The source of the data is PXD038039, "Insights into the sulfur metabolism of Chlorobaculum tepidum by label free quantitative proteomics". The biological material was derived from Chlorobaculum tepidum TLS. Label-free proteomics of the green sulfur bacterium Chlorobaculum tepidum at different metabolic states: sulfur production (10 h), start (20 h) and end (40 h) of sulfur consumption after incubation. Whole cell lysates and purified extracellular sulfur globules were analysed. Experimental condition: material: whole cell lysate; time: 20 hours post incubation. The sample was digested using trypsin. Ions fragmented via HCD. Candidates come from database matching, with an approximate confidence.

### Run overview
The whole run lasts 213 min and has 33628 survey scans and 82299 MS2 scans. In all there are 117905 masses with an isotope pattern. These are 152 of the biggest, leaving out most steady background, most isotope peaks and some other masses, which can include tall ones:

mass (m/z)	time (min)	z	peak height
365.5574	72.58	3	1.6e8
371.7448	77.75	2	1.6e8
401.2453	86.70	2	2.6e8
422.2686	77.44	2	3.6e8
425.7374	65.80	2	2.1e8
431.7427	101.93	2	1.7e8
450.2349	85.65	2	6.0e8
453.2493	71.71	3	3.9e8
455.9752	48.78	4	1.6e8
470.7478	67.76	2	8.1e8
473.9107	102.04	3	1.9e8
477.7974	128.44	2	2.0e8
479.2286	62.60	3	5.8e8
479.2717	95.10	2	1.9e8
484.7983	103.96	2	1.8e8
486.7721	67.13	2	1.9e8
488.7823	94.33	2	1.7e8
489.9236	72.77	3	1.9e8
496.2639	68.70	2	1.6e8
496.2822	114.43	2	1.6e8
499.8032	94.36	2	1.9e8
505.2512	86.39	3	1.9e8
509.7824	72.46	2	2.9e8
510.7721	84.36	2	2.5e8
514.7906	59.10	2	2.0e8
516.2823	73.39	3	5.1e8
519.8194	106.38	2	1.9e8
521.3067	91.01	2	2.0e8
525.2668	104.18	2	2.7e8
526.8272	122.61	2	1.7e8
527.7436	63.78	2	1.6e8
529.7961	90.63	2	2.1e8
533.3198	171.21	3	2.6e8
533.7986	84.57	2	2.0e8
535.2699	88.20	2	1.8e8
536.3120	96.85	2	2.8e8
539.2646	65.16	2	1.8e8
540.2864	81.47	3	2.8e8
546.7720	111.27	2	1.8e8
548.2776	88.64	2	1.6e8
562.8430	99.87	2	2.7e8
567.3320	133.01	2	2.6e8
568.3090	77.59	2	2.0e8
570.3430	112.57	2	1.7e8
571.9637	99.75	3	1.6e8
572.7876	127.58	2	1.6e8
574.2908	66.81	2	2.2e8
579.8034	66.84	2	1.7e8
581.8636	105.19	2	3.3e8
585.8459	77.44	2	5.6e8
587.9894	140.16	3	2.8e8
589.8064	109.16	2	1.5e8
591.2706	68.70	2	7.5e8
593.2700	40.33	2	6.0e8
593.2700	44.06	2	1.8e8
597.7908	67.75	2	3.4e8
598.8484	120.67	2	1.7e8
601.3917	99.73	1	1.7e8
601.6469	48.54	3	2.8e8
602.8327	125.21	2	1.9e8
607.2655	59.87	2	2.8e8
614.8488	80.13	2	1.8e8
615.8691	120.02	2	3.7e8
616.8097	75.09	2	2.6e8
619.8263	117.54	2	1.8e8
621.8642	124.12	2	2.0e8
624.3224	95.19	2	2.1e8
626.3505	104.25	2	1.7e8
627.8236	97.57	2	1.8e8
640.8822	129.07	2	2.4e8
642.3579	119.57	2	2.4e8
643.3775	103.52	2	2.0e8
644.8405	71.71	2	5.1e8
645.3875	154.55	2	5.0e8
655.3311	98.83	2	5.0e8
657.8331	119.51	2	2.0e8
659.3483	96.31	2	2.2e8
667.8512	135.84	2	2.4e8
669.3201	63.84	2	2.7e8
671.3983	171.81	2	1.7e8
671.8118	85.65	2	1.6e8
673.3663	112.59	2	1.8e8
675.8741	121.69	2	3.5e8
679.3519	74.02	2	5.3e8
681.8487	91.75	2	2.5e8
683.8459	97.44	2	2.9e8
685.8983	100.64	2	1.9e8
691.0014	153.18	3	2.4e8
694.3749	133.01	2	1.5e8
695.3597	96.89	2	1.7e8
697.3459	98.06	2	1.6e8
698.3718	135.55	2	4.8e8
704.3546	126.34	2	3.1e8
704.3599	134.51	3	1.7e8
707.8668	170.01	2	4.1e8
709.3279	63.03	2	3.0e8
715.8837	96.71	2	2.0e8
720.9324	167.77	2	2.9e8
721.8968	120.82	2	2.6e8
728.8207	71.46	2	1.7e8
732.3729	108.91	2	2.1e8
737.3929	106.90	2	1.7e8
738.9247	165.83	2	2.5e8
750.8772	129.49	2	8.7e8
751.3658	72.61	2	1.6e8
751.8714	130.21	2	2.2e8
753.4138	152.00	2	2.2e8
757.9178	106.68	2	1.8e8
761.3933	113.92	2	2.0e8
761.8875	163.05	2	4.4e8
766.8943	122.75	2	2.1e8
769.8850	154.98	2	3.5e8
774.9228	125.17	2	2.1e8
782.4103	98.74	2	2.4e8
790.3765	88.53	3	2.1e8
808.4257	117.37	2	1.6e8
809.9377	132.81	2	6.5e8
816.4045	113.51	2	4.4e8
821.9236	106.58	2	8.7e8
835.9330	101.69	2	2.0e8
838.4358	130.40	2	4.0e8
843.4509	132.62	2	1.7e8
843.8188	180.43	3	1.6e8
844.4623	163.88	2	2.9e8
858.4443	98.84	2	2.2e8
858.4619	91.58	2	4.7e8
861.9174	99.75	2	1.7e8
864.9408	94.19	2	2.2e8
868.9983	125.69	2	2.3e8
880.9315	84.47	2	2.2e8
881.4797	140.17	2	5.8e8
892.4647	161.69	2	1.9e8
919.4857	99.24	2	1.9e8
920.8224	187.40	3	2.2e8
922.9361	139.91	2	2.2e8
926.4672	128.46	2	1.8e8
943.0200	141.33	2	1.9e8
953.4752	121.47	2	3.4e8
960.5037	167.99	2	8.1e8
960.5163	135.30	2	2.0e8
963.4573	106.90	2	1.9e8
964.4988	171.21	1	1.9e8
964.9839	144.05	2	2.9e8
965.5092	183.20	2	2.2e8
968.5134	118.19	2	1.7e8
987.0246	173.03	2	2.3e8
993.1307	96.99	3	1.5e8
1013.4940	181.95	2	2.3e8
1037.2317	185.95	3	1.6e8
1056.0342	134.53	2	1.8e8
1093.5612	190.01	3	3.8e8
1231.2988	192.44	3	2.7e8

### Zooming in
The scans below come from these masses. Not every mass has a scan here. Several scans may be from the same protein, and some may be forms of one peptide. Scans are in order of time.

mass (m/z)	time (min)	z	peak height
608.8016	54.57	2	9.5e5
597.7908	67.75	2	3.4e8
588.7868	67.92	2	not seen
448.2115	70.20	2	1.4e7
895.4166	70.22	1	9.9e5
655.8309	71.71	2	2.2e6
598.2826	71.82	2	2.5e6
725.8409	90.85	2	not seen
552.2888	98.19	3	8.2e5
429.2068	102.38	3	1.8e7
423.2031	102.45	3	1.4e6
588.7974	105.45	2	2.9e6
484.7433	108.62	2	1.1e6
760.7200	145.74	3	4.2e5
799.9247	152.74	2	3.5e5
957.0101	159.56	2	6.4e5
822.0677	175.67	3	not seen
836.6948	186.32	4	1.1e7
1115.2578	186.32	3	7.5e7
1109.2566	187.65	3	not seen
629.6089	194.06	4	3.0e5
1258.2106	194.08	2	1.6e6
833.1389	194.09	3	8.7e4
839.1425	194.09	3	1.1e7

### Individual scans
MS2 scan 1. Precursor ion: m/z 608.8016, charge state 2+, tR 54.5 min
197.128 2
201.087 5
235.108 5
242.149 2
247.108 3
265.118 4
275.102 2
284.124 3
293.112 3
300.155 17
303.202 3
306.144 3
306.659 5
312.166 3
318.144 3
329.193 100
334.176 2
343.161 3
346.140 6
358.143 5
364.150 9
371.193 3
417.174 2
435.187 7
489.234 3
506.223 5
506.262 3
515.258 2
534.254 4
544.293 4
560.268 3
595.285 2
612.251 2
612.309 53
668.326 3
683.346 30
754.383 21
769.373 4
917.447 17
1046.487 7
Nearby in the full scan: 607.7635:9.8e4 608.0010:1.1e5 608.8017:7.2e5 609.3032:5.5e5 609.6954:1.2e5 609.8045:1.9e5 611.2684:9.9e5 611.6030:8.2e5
Peak labels: 329.193 (y3 +PGR) | 515.258 (y5 +AD) | 612.309 (y6 +P) | 306.659 (y6++) | 683.346 (y7 +A) | 754.383 (y8 +A) | 917.447 (y9 +Y) | 1046.487 (y10 +E) | 300.155 (b3 +VAE) | 534.254 (b5 +YA) | 312.166 (y3-NH3) | 595.285 (y6-NH3) | 506.262 (a5) | 201.087 (internal AE) | 235.108 (internal YA) | 265.118 (internal EY-CO) | 275.102 (internal EY-H2O) | 284.124 (internal PAD) | 293.112 (internal EY) | 306.144 (internal YAA) | 346.140 (internal AEY-H2O) | 364.150 (internal AEY) | 435.187 (internal AEYA)
Putative peptide: VAEYAAPADPGR
Estimated confidence: 0.99
Alternatives: none
From: CRISPR-associated helicase Cas3 (CT1971, Q8KB27)

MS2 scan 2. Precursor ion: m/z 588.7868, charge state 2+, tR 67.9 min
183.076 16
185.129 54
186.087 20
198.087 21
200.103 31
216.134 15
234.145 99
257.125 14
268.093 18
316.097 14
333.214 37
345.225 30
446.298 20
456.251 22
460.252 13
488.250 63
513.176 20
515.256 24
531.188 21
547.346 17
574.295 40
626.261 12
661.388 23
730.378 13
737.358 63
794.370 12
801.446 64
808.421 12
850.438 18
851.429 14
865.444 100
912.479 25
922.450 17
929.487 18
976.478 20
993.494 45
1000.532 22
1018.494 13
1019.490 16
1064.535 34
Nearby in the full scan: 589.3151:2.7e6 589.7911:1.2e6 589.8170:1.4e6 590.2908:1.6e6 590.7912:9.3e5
Peak labels: 345.225 (y3 +AVR) | 460.252 (y4 +D) | 574.295 (y5 +N) | 737.358 (y6 +Y) | 850.438 (y7 +L) | 1018.494 (y9 +GE[Dehydrated]) | 198.087 (b3-H2O)
Putative peptide: SAGE[Dehydrated]LYNDAVR
Estimated confidence: 0.60
Alternatives: S[Dehydrated]AGELYNDAVR 0.25; something unlisted 0.15
Same sequence; the site is what is uncertain.
From: Chlorosome protein C (csmC, Q46367)

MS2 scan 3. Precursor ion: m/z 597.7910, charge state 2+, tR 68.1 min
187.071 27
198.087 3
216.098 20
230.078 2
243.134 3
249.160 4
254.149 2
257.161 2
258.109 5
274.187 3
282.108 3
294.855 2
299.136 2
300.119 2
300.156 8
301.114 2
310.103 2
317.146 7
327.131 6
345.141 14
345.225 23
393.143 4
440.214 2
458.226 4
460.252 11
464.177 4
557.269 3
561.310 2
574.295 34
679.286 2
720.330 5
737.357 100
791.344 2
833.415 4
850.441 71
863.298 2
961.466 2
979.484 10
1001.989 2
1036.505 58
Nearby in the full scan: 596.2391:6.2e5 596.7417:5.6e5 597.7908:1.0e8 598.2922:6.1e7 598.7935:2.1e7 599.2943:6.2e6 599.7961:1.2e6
Peak labels: 274.187 (y2 +VR) | 345.225 (y3 +A) | 460.252 (y4 +D) | 574.295 (y5 +N) | 737.357 (y6 +Y) | 850.441 (y7 +L) | 979.484 (y8 +E) | 1036.505 (y9 +G) | 216.098 (b3 +SAG) | 345.141 (b4 +E) | 458.226 (b5 +L) | 257.161 (y2-NH3) | 557.269 (y5-NH3) | 720.330 (y6-NH3) | 833.415 (y7-NH3) | 961.466 (y8-H2O) | 198.087 (b3-H2O) | 327.131 (b4-H2O) | 440.214 (b5-H2O) | 317.146 (a4) | 187.071 (internal GE) | 230.078 (internal ND) | 243.134 (internal EL) | 258.109 (internal AGE) | 300.156 (internal GEL) | 301.114 (internal NDA) | 393.143 (internal YND) | 464.177 (internal YNDA)
Putative peptide: SAGELYNDAVR
Estimated confidence: 0.99
Alternatives: none
From: Chlorosome protein C (csmC, Q46367)

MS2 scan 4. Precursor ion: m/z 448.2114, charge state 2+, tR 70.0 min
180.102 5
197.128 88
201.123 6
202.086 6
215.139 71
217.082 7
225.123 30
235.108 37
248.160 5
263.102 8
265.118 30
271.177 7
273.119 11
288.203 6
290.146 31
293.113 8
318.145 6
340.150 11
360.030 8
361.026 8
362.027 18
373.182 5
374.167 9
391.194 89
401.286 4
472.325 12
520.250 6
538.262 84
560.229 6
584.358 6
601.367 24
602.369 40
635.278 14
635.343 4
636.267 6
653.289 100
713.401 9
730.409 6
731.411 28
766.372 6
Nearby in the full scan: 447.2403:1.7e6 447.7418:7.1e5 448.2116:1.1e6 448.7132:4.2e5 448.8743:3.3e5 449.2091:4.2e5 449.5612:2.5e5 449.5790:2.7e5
Peak labels: 290.146 (y2 +DR) | 391.194 (y3 +T) | 538.262 (y4 +F) | 653.289 (y5 +D) | 766.372 (y6 +L) | 273.119 (y2-NH3) | 373.182 (y3-H2O) | 374.167 (y3-NH3) | 520.250 (y4-H2O) | 635.278 (y5-H2O) | 636.267 (y5-NH3) | 318.145 (y5-H2O++) | 225.123 (b2-H2O) | 340.150 (b3-H2O) | 215.139 (a2) | 217.082 (internal TD) | 235.108 (internal DF-CO) | 263.102 (internal DF)
Putative peptide: ELDFTDR
Estimated confidence: 0.99
Alternatives: none
From: Chlorosome protein C (csmC, Q46367)
Probably mixed in: YEEAILR, 2+, precursor 447.24. Ions: 288.203 (y2) | 293.113 (b2) | 401.286 (y3) | 472.325 (y4) | 601.367 (y5) | 730.409 (y6)

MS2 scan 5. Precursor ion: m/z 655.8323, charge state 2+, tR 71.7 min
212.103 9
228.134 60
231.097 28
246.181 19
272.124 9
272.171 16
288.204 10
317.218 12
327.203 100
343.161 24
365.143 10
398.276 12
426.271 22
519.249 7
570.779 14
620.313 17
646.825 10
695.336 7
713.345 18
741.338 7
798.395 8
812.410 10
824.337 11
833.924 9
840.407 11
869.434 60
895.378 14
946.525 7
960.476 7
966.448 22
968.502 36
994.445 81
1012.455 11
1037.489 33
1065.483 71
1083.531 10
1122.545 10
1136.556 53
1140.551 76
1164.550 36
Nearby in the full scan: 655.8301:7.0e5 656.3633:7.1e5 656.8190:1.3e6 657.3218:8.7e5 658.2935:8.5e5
Peak labels: 246.181 (y2 +VK) | 317.218 (y3 +A) | 713.345 (y7) | 812.410 (y8 +V) | 869.434 (y9 +G) | 968.502 (y10 +V) | 1083.531 (y11 +D) | 1140.551 (y12 +G) | 570.779 (y12++) | 620.313 (y13++ +V) | 228.134 (b3 +AVG) | 343.161 (b4 +D) | 994.445 (b11) | 1065.483 (b12 +A) | 1164.550 (b13 +V) | 695.336 (y7-H2O) | 1122.545 (y12-H2O) | 966.448 (a11) | 1037.489 (a12) | 1136.556 (a13) | 646.825 (prec-H2O++) | 272.124 (internal VGD)
Putative peptide: AVGDVGVSASEAVK with a sodium ion in place of a proton (+21.982 Da); the site is not settled
Estimated confidence: 0.90
Alternatives: none
From: Chlorosome protein C (csmC, Q46367)

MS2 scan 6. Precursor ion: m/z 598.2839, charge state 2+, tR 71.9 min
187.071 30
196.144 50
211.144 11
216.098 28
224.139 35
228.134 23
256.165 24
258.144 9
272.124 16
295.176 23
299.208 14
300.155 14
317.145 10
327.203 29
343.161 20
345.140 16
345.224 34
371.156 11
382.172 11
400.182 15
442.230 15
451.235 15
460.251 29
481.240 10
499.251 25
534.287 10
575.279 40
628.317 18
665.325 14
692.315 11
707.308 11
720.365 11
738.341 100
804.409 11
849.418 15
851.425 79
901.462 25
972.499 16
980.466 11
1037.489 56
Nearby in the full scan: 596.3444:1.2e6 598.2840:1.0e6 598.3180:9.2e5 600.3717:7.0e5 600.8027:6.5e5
Relative to scan 3, this peptide measures about 0.99 Da heavier. The peaks in common include that scan's b3, b4, y3 and y4. Shifted by that mass: that scan's y5 to 575.279, y6 to 738.341, y7 to 851.425, y8 to 980.466, y9 to 1037.489.
Peak labels: 345.224 (y3 +AVR) | 460.251 (y4 +D) | 575.279 (y5 +N[Deamidated]) | 738.341 (y6 +Y) | 851.425 (y7 +L) | 980.466 (y8 +E) | 1037.489 (y9 +G) | 216.098 (b3 +SAG) | 345.140 (b4 +E) | 317.145 (a4) | 187.071 (internal GE) | 300.155 (internal GEL)
Putative peptide: SAGELYN[Deamidated]DAVR
Estimated confidence: 0.99
Alternatives: none
From: Chlorosome protein C (csmC, Q46367)

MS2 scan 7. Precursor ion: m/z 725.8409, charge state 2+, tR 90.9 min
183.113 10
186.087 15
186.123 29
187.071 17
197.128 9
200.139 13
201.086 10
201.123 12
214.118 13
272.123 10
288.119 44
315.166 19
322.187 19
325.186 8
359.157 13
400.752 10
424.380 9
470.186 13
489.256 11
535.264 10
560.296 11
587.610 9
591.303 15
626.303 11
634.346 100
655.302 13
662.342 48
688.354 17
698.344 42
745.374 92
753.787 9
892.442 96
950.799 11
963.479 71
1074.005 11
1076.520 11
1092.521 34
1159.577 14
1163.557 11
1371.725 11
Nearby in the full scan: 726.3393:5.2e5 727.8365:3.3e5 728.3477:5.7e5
Peak labels: 489.256 (y3 +WQR) | 560.296 (y4 +A) | 688.354 (y6 +GA) | 745.374 (y7 +G) | 892.442 (y8 +F) | 963.479 (y9 +A) | 1092.521 (y10 +E) | 1163.557 (y11 +A) | 288.119 (b3 +TAD) | 359.157 (b4 +A) | 470.186 (b5-H2O) | 186.087 (internal GGA) | 187.071 (internal AD) | 201.086 (internal AE) | 272.123 (internal AEA)
Putative peptide: TADAEAFGGAAWQR
Estimated confidence: 0.99
Alternatives: none
From: CRISPR-associated helicase Cas3 (CT1971, Q8KB27)

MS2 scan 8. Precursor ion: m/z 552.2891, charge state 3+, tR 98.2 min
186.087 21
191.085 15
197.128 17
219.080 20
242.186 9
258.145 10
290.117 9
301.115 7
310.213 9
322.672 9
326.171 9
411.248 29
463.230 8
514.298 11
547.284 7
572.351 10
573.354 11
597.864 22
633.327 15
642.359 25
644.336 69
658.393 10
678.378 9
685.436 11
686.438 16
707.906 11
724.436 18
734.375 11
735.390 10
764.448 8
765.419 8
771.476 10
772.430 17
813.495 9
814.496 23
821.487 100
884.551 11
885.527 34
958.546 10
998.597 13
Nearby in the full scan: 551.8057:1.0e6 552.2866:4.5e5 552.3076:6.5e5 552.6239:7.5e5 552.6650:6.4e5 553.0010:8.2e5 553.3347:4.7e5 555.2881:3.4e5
Peak labels: 514.298 (y4) | 724.436 (y6 +PL) | 821.487 (y7 +P) | 411.248 (y7++) | 958.546 (y8 +H) | 642.359 (y11++ +PVE) | 735.390 (y13++ +DA) | 186.087 (b2 +NA) | 301.115 (b3 +D) | 326.171 (internal PVE) | 463.230 (internal PVEH)
Putative peptide: NADAPVEHPPLPLER
Estimated confidence: 0.99
Alternatives: none
From: CRISPR-associated helicase Cas3 (CT1971, Q8KB27)
Probably mixed in: KIGYPVIIKPTAGGGGK, 3+, precursor 552.67. Ions: 242.186 (b2) | 547.284 (y7) | 644.336 (y8) | 658.393 (b6) | 771.476 (b7) | 772.430 (y9) | 998.597 (y11)

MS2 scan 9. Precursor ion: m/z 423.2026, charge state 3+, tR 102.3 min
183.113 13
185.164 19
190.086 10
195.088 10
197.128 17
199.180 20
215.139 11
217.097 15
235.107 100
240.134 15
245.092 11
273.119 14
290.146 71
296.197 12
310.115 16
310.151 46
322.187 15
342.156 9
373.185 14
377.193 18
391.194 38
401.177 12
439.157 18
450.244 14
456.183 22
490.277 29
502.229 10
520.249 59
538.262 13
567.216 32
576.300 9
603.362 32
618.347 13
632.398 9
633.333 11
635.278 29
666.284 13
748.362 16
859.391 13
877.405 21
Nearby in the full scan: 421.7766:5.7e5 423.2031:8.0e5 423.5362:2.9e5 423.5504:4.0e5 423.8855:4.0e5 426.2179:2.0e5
Peak labels: 290.146 (y2 +DR) | 538.262 (y4 +FT) | 635.278 (y5 +D[Dehydrated]) | 748.362 (y6 +L) | 391.194 (b3 +DFK) | 520.249 (b4 +E) | 633.333 (b5 +L) | 877.405 (b7 +D[Dehydrated]F) | 273.119 (y2-NH3) | 245.092 (b2-H2O) | 373.185 (b3-H2O) | 502.229 (b4-H2O) | 859.391 (b7-H2O) | 235.107 (a2)
Putative peptide: DFKELD[Dehydrated]FTDR
Estimated confidence: 0.75
Alternatives: DFKELDFT[Dehydrated]DR 0.10
Same sequence; the site is what is uncertain.
From: Chlorosome protein C (csmC, Q46367)

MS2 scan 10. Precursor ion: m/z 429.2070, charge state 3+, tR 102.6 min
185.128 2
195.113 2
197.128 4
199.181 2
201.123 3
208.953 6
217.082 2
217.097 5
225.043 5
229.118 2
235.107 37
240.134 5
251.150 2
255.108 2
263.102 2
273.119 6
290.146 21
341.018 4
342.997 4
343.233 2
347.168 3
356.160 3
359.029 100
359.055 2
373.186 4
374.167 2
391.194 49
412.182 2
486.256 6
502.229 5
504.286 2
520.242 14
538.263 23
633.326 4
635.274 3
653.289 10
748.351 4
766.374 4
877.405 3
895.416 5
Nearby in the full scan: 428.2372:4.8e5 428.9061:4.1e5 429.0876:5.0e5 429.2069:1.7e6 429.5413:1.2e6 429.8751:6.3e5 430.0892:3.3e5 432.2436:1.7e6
Relative to scan 4, the neutral mass is about 390.19 Da heavier. The peaks in common include scan 4's y2, y4, y5 and y6.
Peak labels: 290.146 (y2 +DR) | 538.263 (y4 +FT) | 653.289 (y5 +D) | 766.374 (y6 +L) | 263.102 (b2 +DF) | 391.194 (b3 +K) | 520.242 (b4 +E) | 633.326 (b5 +L) | 748.351 (b6 +D) | 895.416 (b7 +F) | 273.119 (y2-NH3) | 635.274 (y5-H2O) | 373.186 (b3-H2O) | 374.167 (b3-NH3) | 502.229 (b4-H2O) | 877.405 (b7-H2O) | 235.107 (a2) | 201.123 (internal LD-CO) | 217.082 (internal TD) | 229.118 (internal LD) | 486.256 (internal KELD)
Putative peptide: DFKELDFTDR
Estimated confidence: 0.99
Alternatives: none
From: Chlorosome protein C (csmC, Q46367)

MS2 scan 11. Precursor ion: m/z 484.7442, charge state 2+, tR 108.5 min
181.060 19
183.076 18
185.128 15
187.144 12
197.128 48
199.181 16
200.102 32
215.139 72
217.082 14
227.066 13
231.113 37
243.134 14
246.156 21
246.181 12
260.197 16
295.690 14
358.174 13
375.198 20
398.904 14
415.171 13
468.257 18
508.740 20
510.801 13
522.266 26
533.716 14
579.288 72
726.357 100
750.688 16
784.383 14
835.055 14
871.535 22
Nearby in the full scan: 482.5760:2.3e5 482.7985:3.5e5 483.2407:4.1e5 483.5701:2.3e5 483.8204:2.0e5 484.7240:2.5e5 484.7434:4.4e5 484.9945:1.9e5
Peak labels: 246.156 (y2 +AR) | 375.198 (y3 +E) | 522.266 (y4 +F) | 579.288 (y5 +G) | 726.357 (y6 +F) | 243.134 (b2 +EI) | 358.174 (y3-NH3) | 215.139 (a2)
Putative peptide: EIFGFEAR
Estimated confidence: 0.99
Alternatives: none
From: CRISPR-associated helicase Cas3 (CT1971, Q8KB27)

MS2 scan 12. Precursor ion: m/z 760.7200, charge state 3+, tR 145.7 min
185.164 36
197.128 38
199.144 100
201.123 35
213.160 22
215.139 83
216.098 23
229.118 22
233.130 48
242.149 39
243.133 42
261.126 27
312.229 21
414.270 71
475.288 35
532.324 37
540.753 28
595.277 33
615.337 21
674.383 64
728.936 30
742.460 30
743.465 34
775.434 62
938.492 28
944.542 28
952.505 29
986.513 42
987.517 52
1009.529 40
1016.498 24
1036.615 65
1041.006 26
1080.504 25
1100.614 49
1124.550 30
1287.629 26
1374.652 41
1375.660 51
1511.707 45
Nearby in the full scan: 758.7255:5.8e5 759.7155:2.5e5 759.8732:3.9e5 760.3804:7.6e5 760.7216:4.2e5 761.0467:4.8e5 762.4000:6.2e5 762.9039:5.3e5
Peak labels: 674.383 (y6) | 775.434 (y7 +T) | 938.492 (y8 +Y) | 1009.529 (y9 +A) | 1124.550 (y10 +D) | 1287.629 (y11 +Y) | 1374.652 (y12 +S) | 1511.707 (y13 +H) | 1041.006 (y18++) | 199.144 (b2 +VV) | 312.229 (b3 +I) | 986.513 (b18-H2O++) | 1375.660 (y12 isotope)
Putative peptide: VVILDEVHSYDAYTGTILDR as its M+1 isotope
Estimated confidence: 0.90
Alternatives: none
From: CRISPR-associated helicase Cas3 (CT1971, Q8KB27)

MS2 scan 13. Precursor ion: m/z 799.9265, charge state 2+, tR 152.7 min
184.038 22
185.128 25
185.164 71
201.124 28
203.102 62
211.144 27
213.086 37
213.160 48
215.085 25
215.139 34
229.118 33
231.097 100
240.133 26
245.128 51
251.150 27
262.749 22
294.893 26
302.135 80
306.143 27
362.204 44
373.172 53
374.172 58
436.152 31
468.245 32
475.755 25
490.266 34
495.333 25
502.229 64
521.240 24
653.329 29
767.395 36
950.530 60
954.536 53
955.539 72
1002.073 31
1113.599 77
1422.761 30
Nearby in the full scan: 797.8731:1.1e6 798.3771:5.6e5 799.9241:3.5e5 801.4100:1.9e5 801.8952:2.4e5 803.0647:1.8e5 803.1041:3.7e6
Peak labels: 362.204 (y4) | 950.530 (y10) | 1113.599 (y11 +Y) | 231.097 (b2 +TE) | 302.135 (b3 +A) | 373.172 (b4 +A) | 213.086 (b2-H2O) | 468.245 (b5-H2O) | 203.102 (a2) | 306.143 (internal YAA)
Putative peptide: TEAALYAAYALVSAGK
Estimated confidence: 0.90
Alternatives: none
From: CRISPR-associated helicase Cas3 (CT1971, Q8KB27)

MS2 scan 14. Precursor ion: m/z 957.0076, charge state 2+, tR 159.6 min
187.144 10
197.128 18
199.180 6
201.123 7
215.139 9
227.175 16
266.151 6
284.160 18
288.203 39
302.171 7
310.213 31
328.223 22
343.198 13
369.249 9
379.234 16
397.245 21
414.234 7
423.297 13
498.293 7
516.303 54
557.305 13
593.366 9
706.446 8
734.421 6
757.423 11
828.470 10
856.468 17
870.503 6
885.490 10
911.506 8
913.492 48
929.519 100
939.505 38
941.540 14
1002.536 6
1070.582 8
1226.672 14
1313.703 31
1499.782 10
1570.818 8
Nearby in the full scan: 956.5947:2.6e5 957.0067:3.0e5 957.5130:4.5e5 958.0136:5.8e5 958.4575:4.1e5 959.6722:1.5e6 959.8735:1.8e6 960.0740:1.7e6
Peak labels: 288.203 (y2 +IR) | 557.305 (y5 +PGD) | 757.423 (y7 +SL) | 870.503 (y8 +L) | 941.540 (y9 +A) | 1070.582 (y10 +E) | 1226.672 (y12 +GV) | 1313.703 (y13 +S) | 1499.782 (y14 +W) | 1570.818 (y15 +A) | 215.139 (b2 +TL) | 343.198 (b3 +Q) | 414.234 (b4 +A) | 197.128 (b2-H2O) | 187.144 (a2)
Putative peptide: TLQAWSGVEALSLPGDIR
Estimated confidence: 0.99
Alternatives: none
From: CRISPR-associated helicase Cas3 (CT1971, Q8KB27)

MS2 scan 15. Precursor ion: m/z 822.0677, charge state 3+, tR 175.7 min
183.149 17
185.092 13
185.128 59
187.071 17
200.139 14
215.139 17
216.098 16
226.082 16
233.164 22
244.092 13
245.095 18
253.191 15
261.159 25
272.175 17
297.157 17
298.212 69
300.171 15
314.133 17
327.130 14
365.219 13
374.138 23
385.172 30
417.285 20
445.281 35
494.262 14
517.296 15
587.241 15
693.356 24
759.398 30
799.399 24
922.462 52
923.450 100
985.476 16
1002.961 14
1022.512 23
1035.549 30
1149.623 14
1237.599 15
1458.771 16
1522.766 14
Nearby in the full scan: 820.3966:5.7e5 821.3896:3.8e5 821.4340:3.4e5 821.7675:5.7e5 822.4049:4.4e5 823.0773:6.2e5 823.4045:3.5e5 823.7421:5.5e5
Peak labels: 365.219 (y3 +AFK) | 494.262 (y4 +E) | 693.356 (y6 +AQ) | 923.450 (y8 +TE) | 1022.512 (y9 +V) | 1237.599 (y11 +NT) | 187.071 (b2 +AD) | 587.241 (b6) | 799.399 (b8 +VL) | 985.476 (b9 +W)
Putative peptide: ADSGQQVLWIENTVTEAQEAFK
Estimated confidence: 0.90
Alternatives: none
From: CRISPR-associated helicase Cas3 (CT1971, Q8KB27)
Probably mixed in: ALLFIPSEAPM[Oxidation]ELLYNQGALEK, 3+, precursor 821.77. Ions: 185.128 (b2) | 298.212 (b3) | 445.281 (b4) | 517.296 (y5) | 759.398 (y7) | 922.462 (y8) | 1035.549 (y9)

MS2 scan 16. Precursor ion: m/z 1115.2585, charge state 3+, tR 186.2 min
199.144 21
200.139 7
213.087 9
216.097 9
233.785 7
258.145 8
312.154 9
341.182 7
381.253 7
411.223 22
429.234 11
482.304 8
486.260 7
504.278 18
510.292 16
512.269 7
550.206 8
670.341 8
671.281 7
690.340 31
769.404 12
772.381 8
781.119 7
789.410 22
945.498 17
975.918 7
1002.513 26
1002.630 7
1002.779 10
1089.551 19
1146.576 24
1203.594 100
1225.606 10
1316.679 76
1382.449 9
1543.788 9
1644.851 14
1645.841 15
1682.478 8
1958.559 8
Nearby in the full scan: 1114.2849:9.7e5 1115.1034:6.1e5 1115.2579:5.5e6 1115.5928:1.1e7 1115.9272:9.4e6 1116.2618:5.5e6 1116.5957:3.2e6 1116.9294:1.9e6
Peak labels: 504.278 (y4) | 690.340 (y6 +GE) | 789.410 (y7 +V) | 945.498 (y9 +GV) | 1002.513 (y10 +G) | 1089.551 (y11 +S) | 1146.576 (y12 +G) | 1203.594 (y13 +G) | 1316.679 (y14 +L) | 1644.851 (y17 +TNI) | 199.144 (b2 +VV) | 429.234 (b4 +ET) | 772.381 (y7-NH3) | 411.223 (b4-H2O) | 510.292 (b5-H2O) | 769.404 (b8-H2O) | 216.097 (internal TN) | 258.145 (internal VTG) | 1645.841 (y17 isotope)
Putative peptide: VVETVTGTVGSLIDASGITNILGGSGGVVGETIDR
Estimated confidence: 0.90
Alternatives: none
From: Chlorosome protein C (csmC, Q46367)

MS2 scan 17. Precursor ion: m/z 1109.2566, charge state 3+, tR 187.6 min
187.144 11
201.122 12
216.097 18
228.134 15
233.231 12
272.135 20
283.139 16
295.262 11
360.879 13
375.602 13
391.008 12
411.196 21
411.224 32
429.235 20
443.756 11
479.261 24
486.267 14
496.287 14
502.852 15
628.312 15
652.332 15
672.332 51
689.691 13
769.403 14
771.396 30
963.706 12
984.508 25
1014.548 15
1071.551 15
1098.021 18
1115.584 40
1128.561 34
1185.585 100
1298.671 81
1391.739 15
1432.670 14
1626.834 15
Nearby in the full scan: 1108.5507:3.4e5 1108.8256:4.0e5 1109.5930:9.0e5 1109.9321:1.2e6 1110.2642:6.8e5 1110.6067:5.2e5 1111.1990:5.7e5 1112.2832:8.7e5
Peak labels: 272.135 (y2 +D[Dehydrated]R) | 486.267 (y4 +TI) | 672.332 (y6 +GE) | 771.396 (y7 +V) | 984.508 (y10 +GGV) | 1071.551 (y11 +S) | 1128.561 (y12 +G) | 1185.585 (y13 +G) | 1298.671 (y14 +L) | 1626.834 (y17 +TNI) | 429.235 (b4) | 411.224 (b4-H2O) | 769.403 (b8-H2O) | 201.122 (internal TV) | 216.097 (internal TN) | 228.134 (internal NI)
Putative peptide: VVETVTGTVGSLIDASGITNILGGSGGVVGETID[Dehydrated]R
Estimated confidence: 0.35
Alternatives: something unlisted 0.65
From: Chlorosome protein C (csmC, Q46367), if the peptide is right

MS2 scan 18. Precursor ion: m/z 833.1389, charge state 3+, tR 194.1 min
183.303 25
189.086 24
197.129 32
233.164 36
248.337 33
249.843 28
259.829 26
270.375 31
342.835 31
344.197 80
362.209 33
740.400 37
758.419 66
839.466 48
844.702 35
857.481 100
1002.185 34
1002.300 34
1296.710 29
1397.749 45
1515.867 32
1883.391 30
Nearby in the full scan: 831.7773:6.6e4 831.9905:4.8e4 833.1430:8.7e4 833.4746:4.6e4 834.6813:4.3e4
Peak labels: none made
Putative peptide: unknown

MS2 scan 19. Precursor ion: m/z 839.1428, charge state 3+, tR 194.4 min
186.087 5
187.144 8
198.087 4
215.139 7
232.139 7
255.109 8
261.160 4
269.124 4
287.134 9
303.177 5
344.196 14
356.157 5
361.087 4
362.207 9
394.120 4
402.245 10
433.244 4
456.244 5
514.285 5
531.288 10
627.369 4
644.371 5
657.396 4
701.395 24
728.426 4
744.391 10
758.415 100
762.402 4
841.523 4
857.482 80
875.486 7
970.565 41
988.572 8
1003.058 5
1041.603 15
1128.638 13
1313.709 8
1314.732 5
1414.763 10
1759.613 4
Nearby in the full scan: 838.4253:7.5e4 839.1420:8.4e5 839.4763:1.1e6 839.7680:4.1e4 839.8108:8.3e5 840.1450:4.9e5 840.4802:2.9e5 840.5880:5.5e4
Peak labels: 232.139 (y2 +GR) | 303.177 (y3 +A) | 402.245 (y4 +V) | 531.288 (y5 +E) | 644.371 (y6 +L) | 701.395 (y7 +G) | 758.415 (y8 +G) | 857.482 (y9 +V) | 970.565 (y10 +I) | 1041.603 (y11 +A) | 1128.638 (y12 +S) | 1313.709 (y14 +GQ) | 1414.763 (y15 +T) | 215.139 (b2 +LT) | 362.207 (b3 +F) | 762.402 (b7) | 875.486 (b8 +L) | 988.572 (b9 +L) | 344.196 (b3-H2O) | 744.391 (b7-H2O) | 187.144 (a2) | 186.087 (internal GQ) | 261.160 (internal FL) | 269.124 (internal TGQ-H2O) | 287.134 (internal TGQ) | 433.244 (internal TFLA)
Putative peptide: LTFLAESLLLTGQSAIVGGLEVAGR
Estimated confidence: 0.99
Alternatives: none
From: Chlorosome protein C (csmC, Q46367)

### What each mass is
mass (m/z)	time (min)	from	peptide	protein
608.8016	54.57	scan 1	VAEYAAPADPGR	CRISPR-associated helicase Cas3 (Q8KB27)
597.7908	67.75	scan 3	SAGELYNDAVR	csmC
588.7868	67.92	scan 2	SAGE[Dehydrated]LYNDAVR (site uncertain)	csmC
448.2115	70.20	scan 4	ELDFTDR	csmC
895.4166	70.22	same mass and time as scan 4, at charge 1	ELDFTDR	csmC
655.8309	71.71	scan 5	AVGDVGVSASEAVK with a sodium ion in place of a proton (+21.982 Da); the site is not settled	csmC
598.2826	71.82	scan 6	SAGELYN[Deamidated]DAVR	csmC
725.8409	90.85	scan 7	TADAEAFGGAAWQR	CRISPR-associated helicase Cas3 (Q8KB27)
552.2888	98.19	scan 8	NADAPVEHPPLPLER	CRISPR-associated helicase Cas3 (Q8KB27)
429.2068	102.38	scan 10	DFKELDFTDR	csmC
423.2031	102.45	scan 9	DFKELD[Dehydrated]FTDR (site uncertain)	csmC
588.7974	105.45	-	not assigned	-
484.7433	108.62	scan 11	EIFGFEAR	CRISPR-associated helicase Cas3 (Q8KB27)
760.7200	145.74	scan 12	VVILDEVHSYDAYTGTILDR as its M+1 isotope	CRISPR-associated helicase Cas3 (Q8KB27)
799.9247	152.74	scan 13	TEAALYAAYALVSAGK	CRISPR-associated helicase Cas3 (Q8KB27)
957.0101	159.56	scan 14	TLQAWSGVEALSLPGDIR	CRISPR-associated helicase Cas3 (Q8KB27)
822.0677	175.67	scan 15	ADSGQQVLWIENTVTEAQEAFK	CRISPR-associated helicase Cas3 (Q8KB27)
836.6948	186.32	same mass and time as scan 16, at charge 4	VVETVTGTVGSLIDASGITNILGGSGGVVGETIDR	csmC
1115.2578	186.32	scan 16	VVETVTGTVGSLIDASGITNILGGSGGVVGETIDR	csmC
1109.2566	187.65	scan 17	VVETVTGTVGSLIDASGITNILGGSGGVVGETID[Dehydrated]R (only a guess)	csmC, if the peptide is right
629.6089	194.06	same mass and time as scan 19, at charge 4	LTFLAESLLLTGQSAIVGGLEVAGR	csmC
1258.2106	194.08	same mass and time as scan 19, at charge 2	LTFLAESLLLTGQSAIVGGLEVAGR	csmC
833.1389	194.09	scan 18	not assigned	-
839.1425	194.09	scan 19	LTFLAESLLLTGQSAIVGGLEVAGR	csmC

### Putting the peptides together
- Scans 1, 7, 8, 11, 12, 13, 14 and 15: 8 peptides of CRISPR-associated helicase Cas3 (CT1971, Q8KB27). These scans cover residues 10-24, 158-171, 249-256, 283-298, 401-420, 503-524, 658-675 and 790-801 of its 861 residues.
- Scans 2, 3, 4, 5, 6, 9, 10, 16 and 19: 6 peptides of Chlorosome protein C (csmC, Q46367). These scans cover residues 11-80, 91-101 and 113-126 of its 139 residues. Scan 17 may belong here too.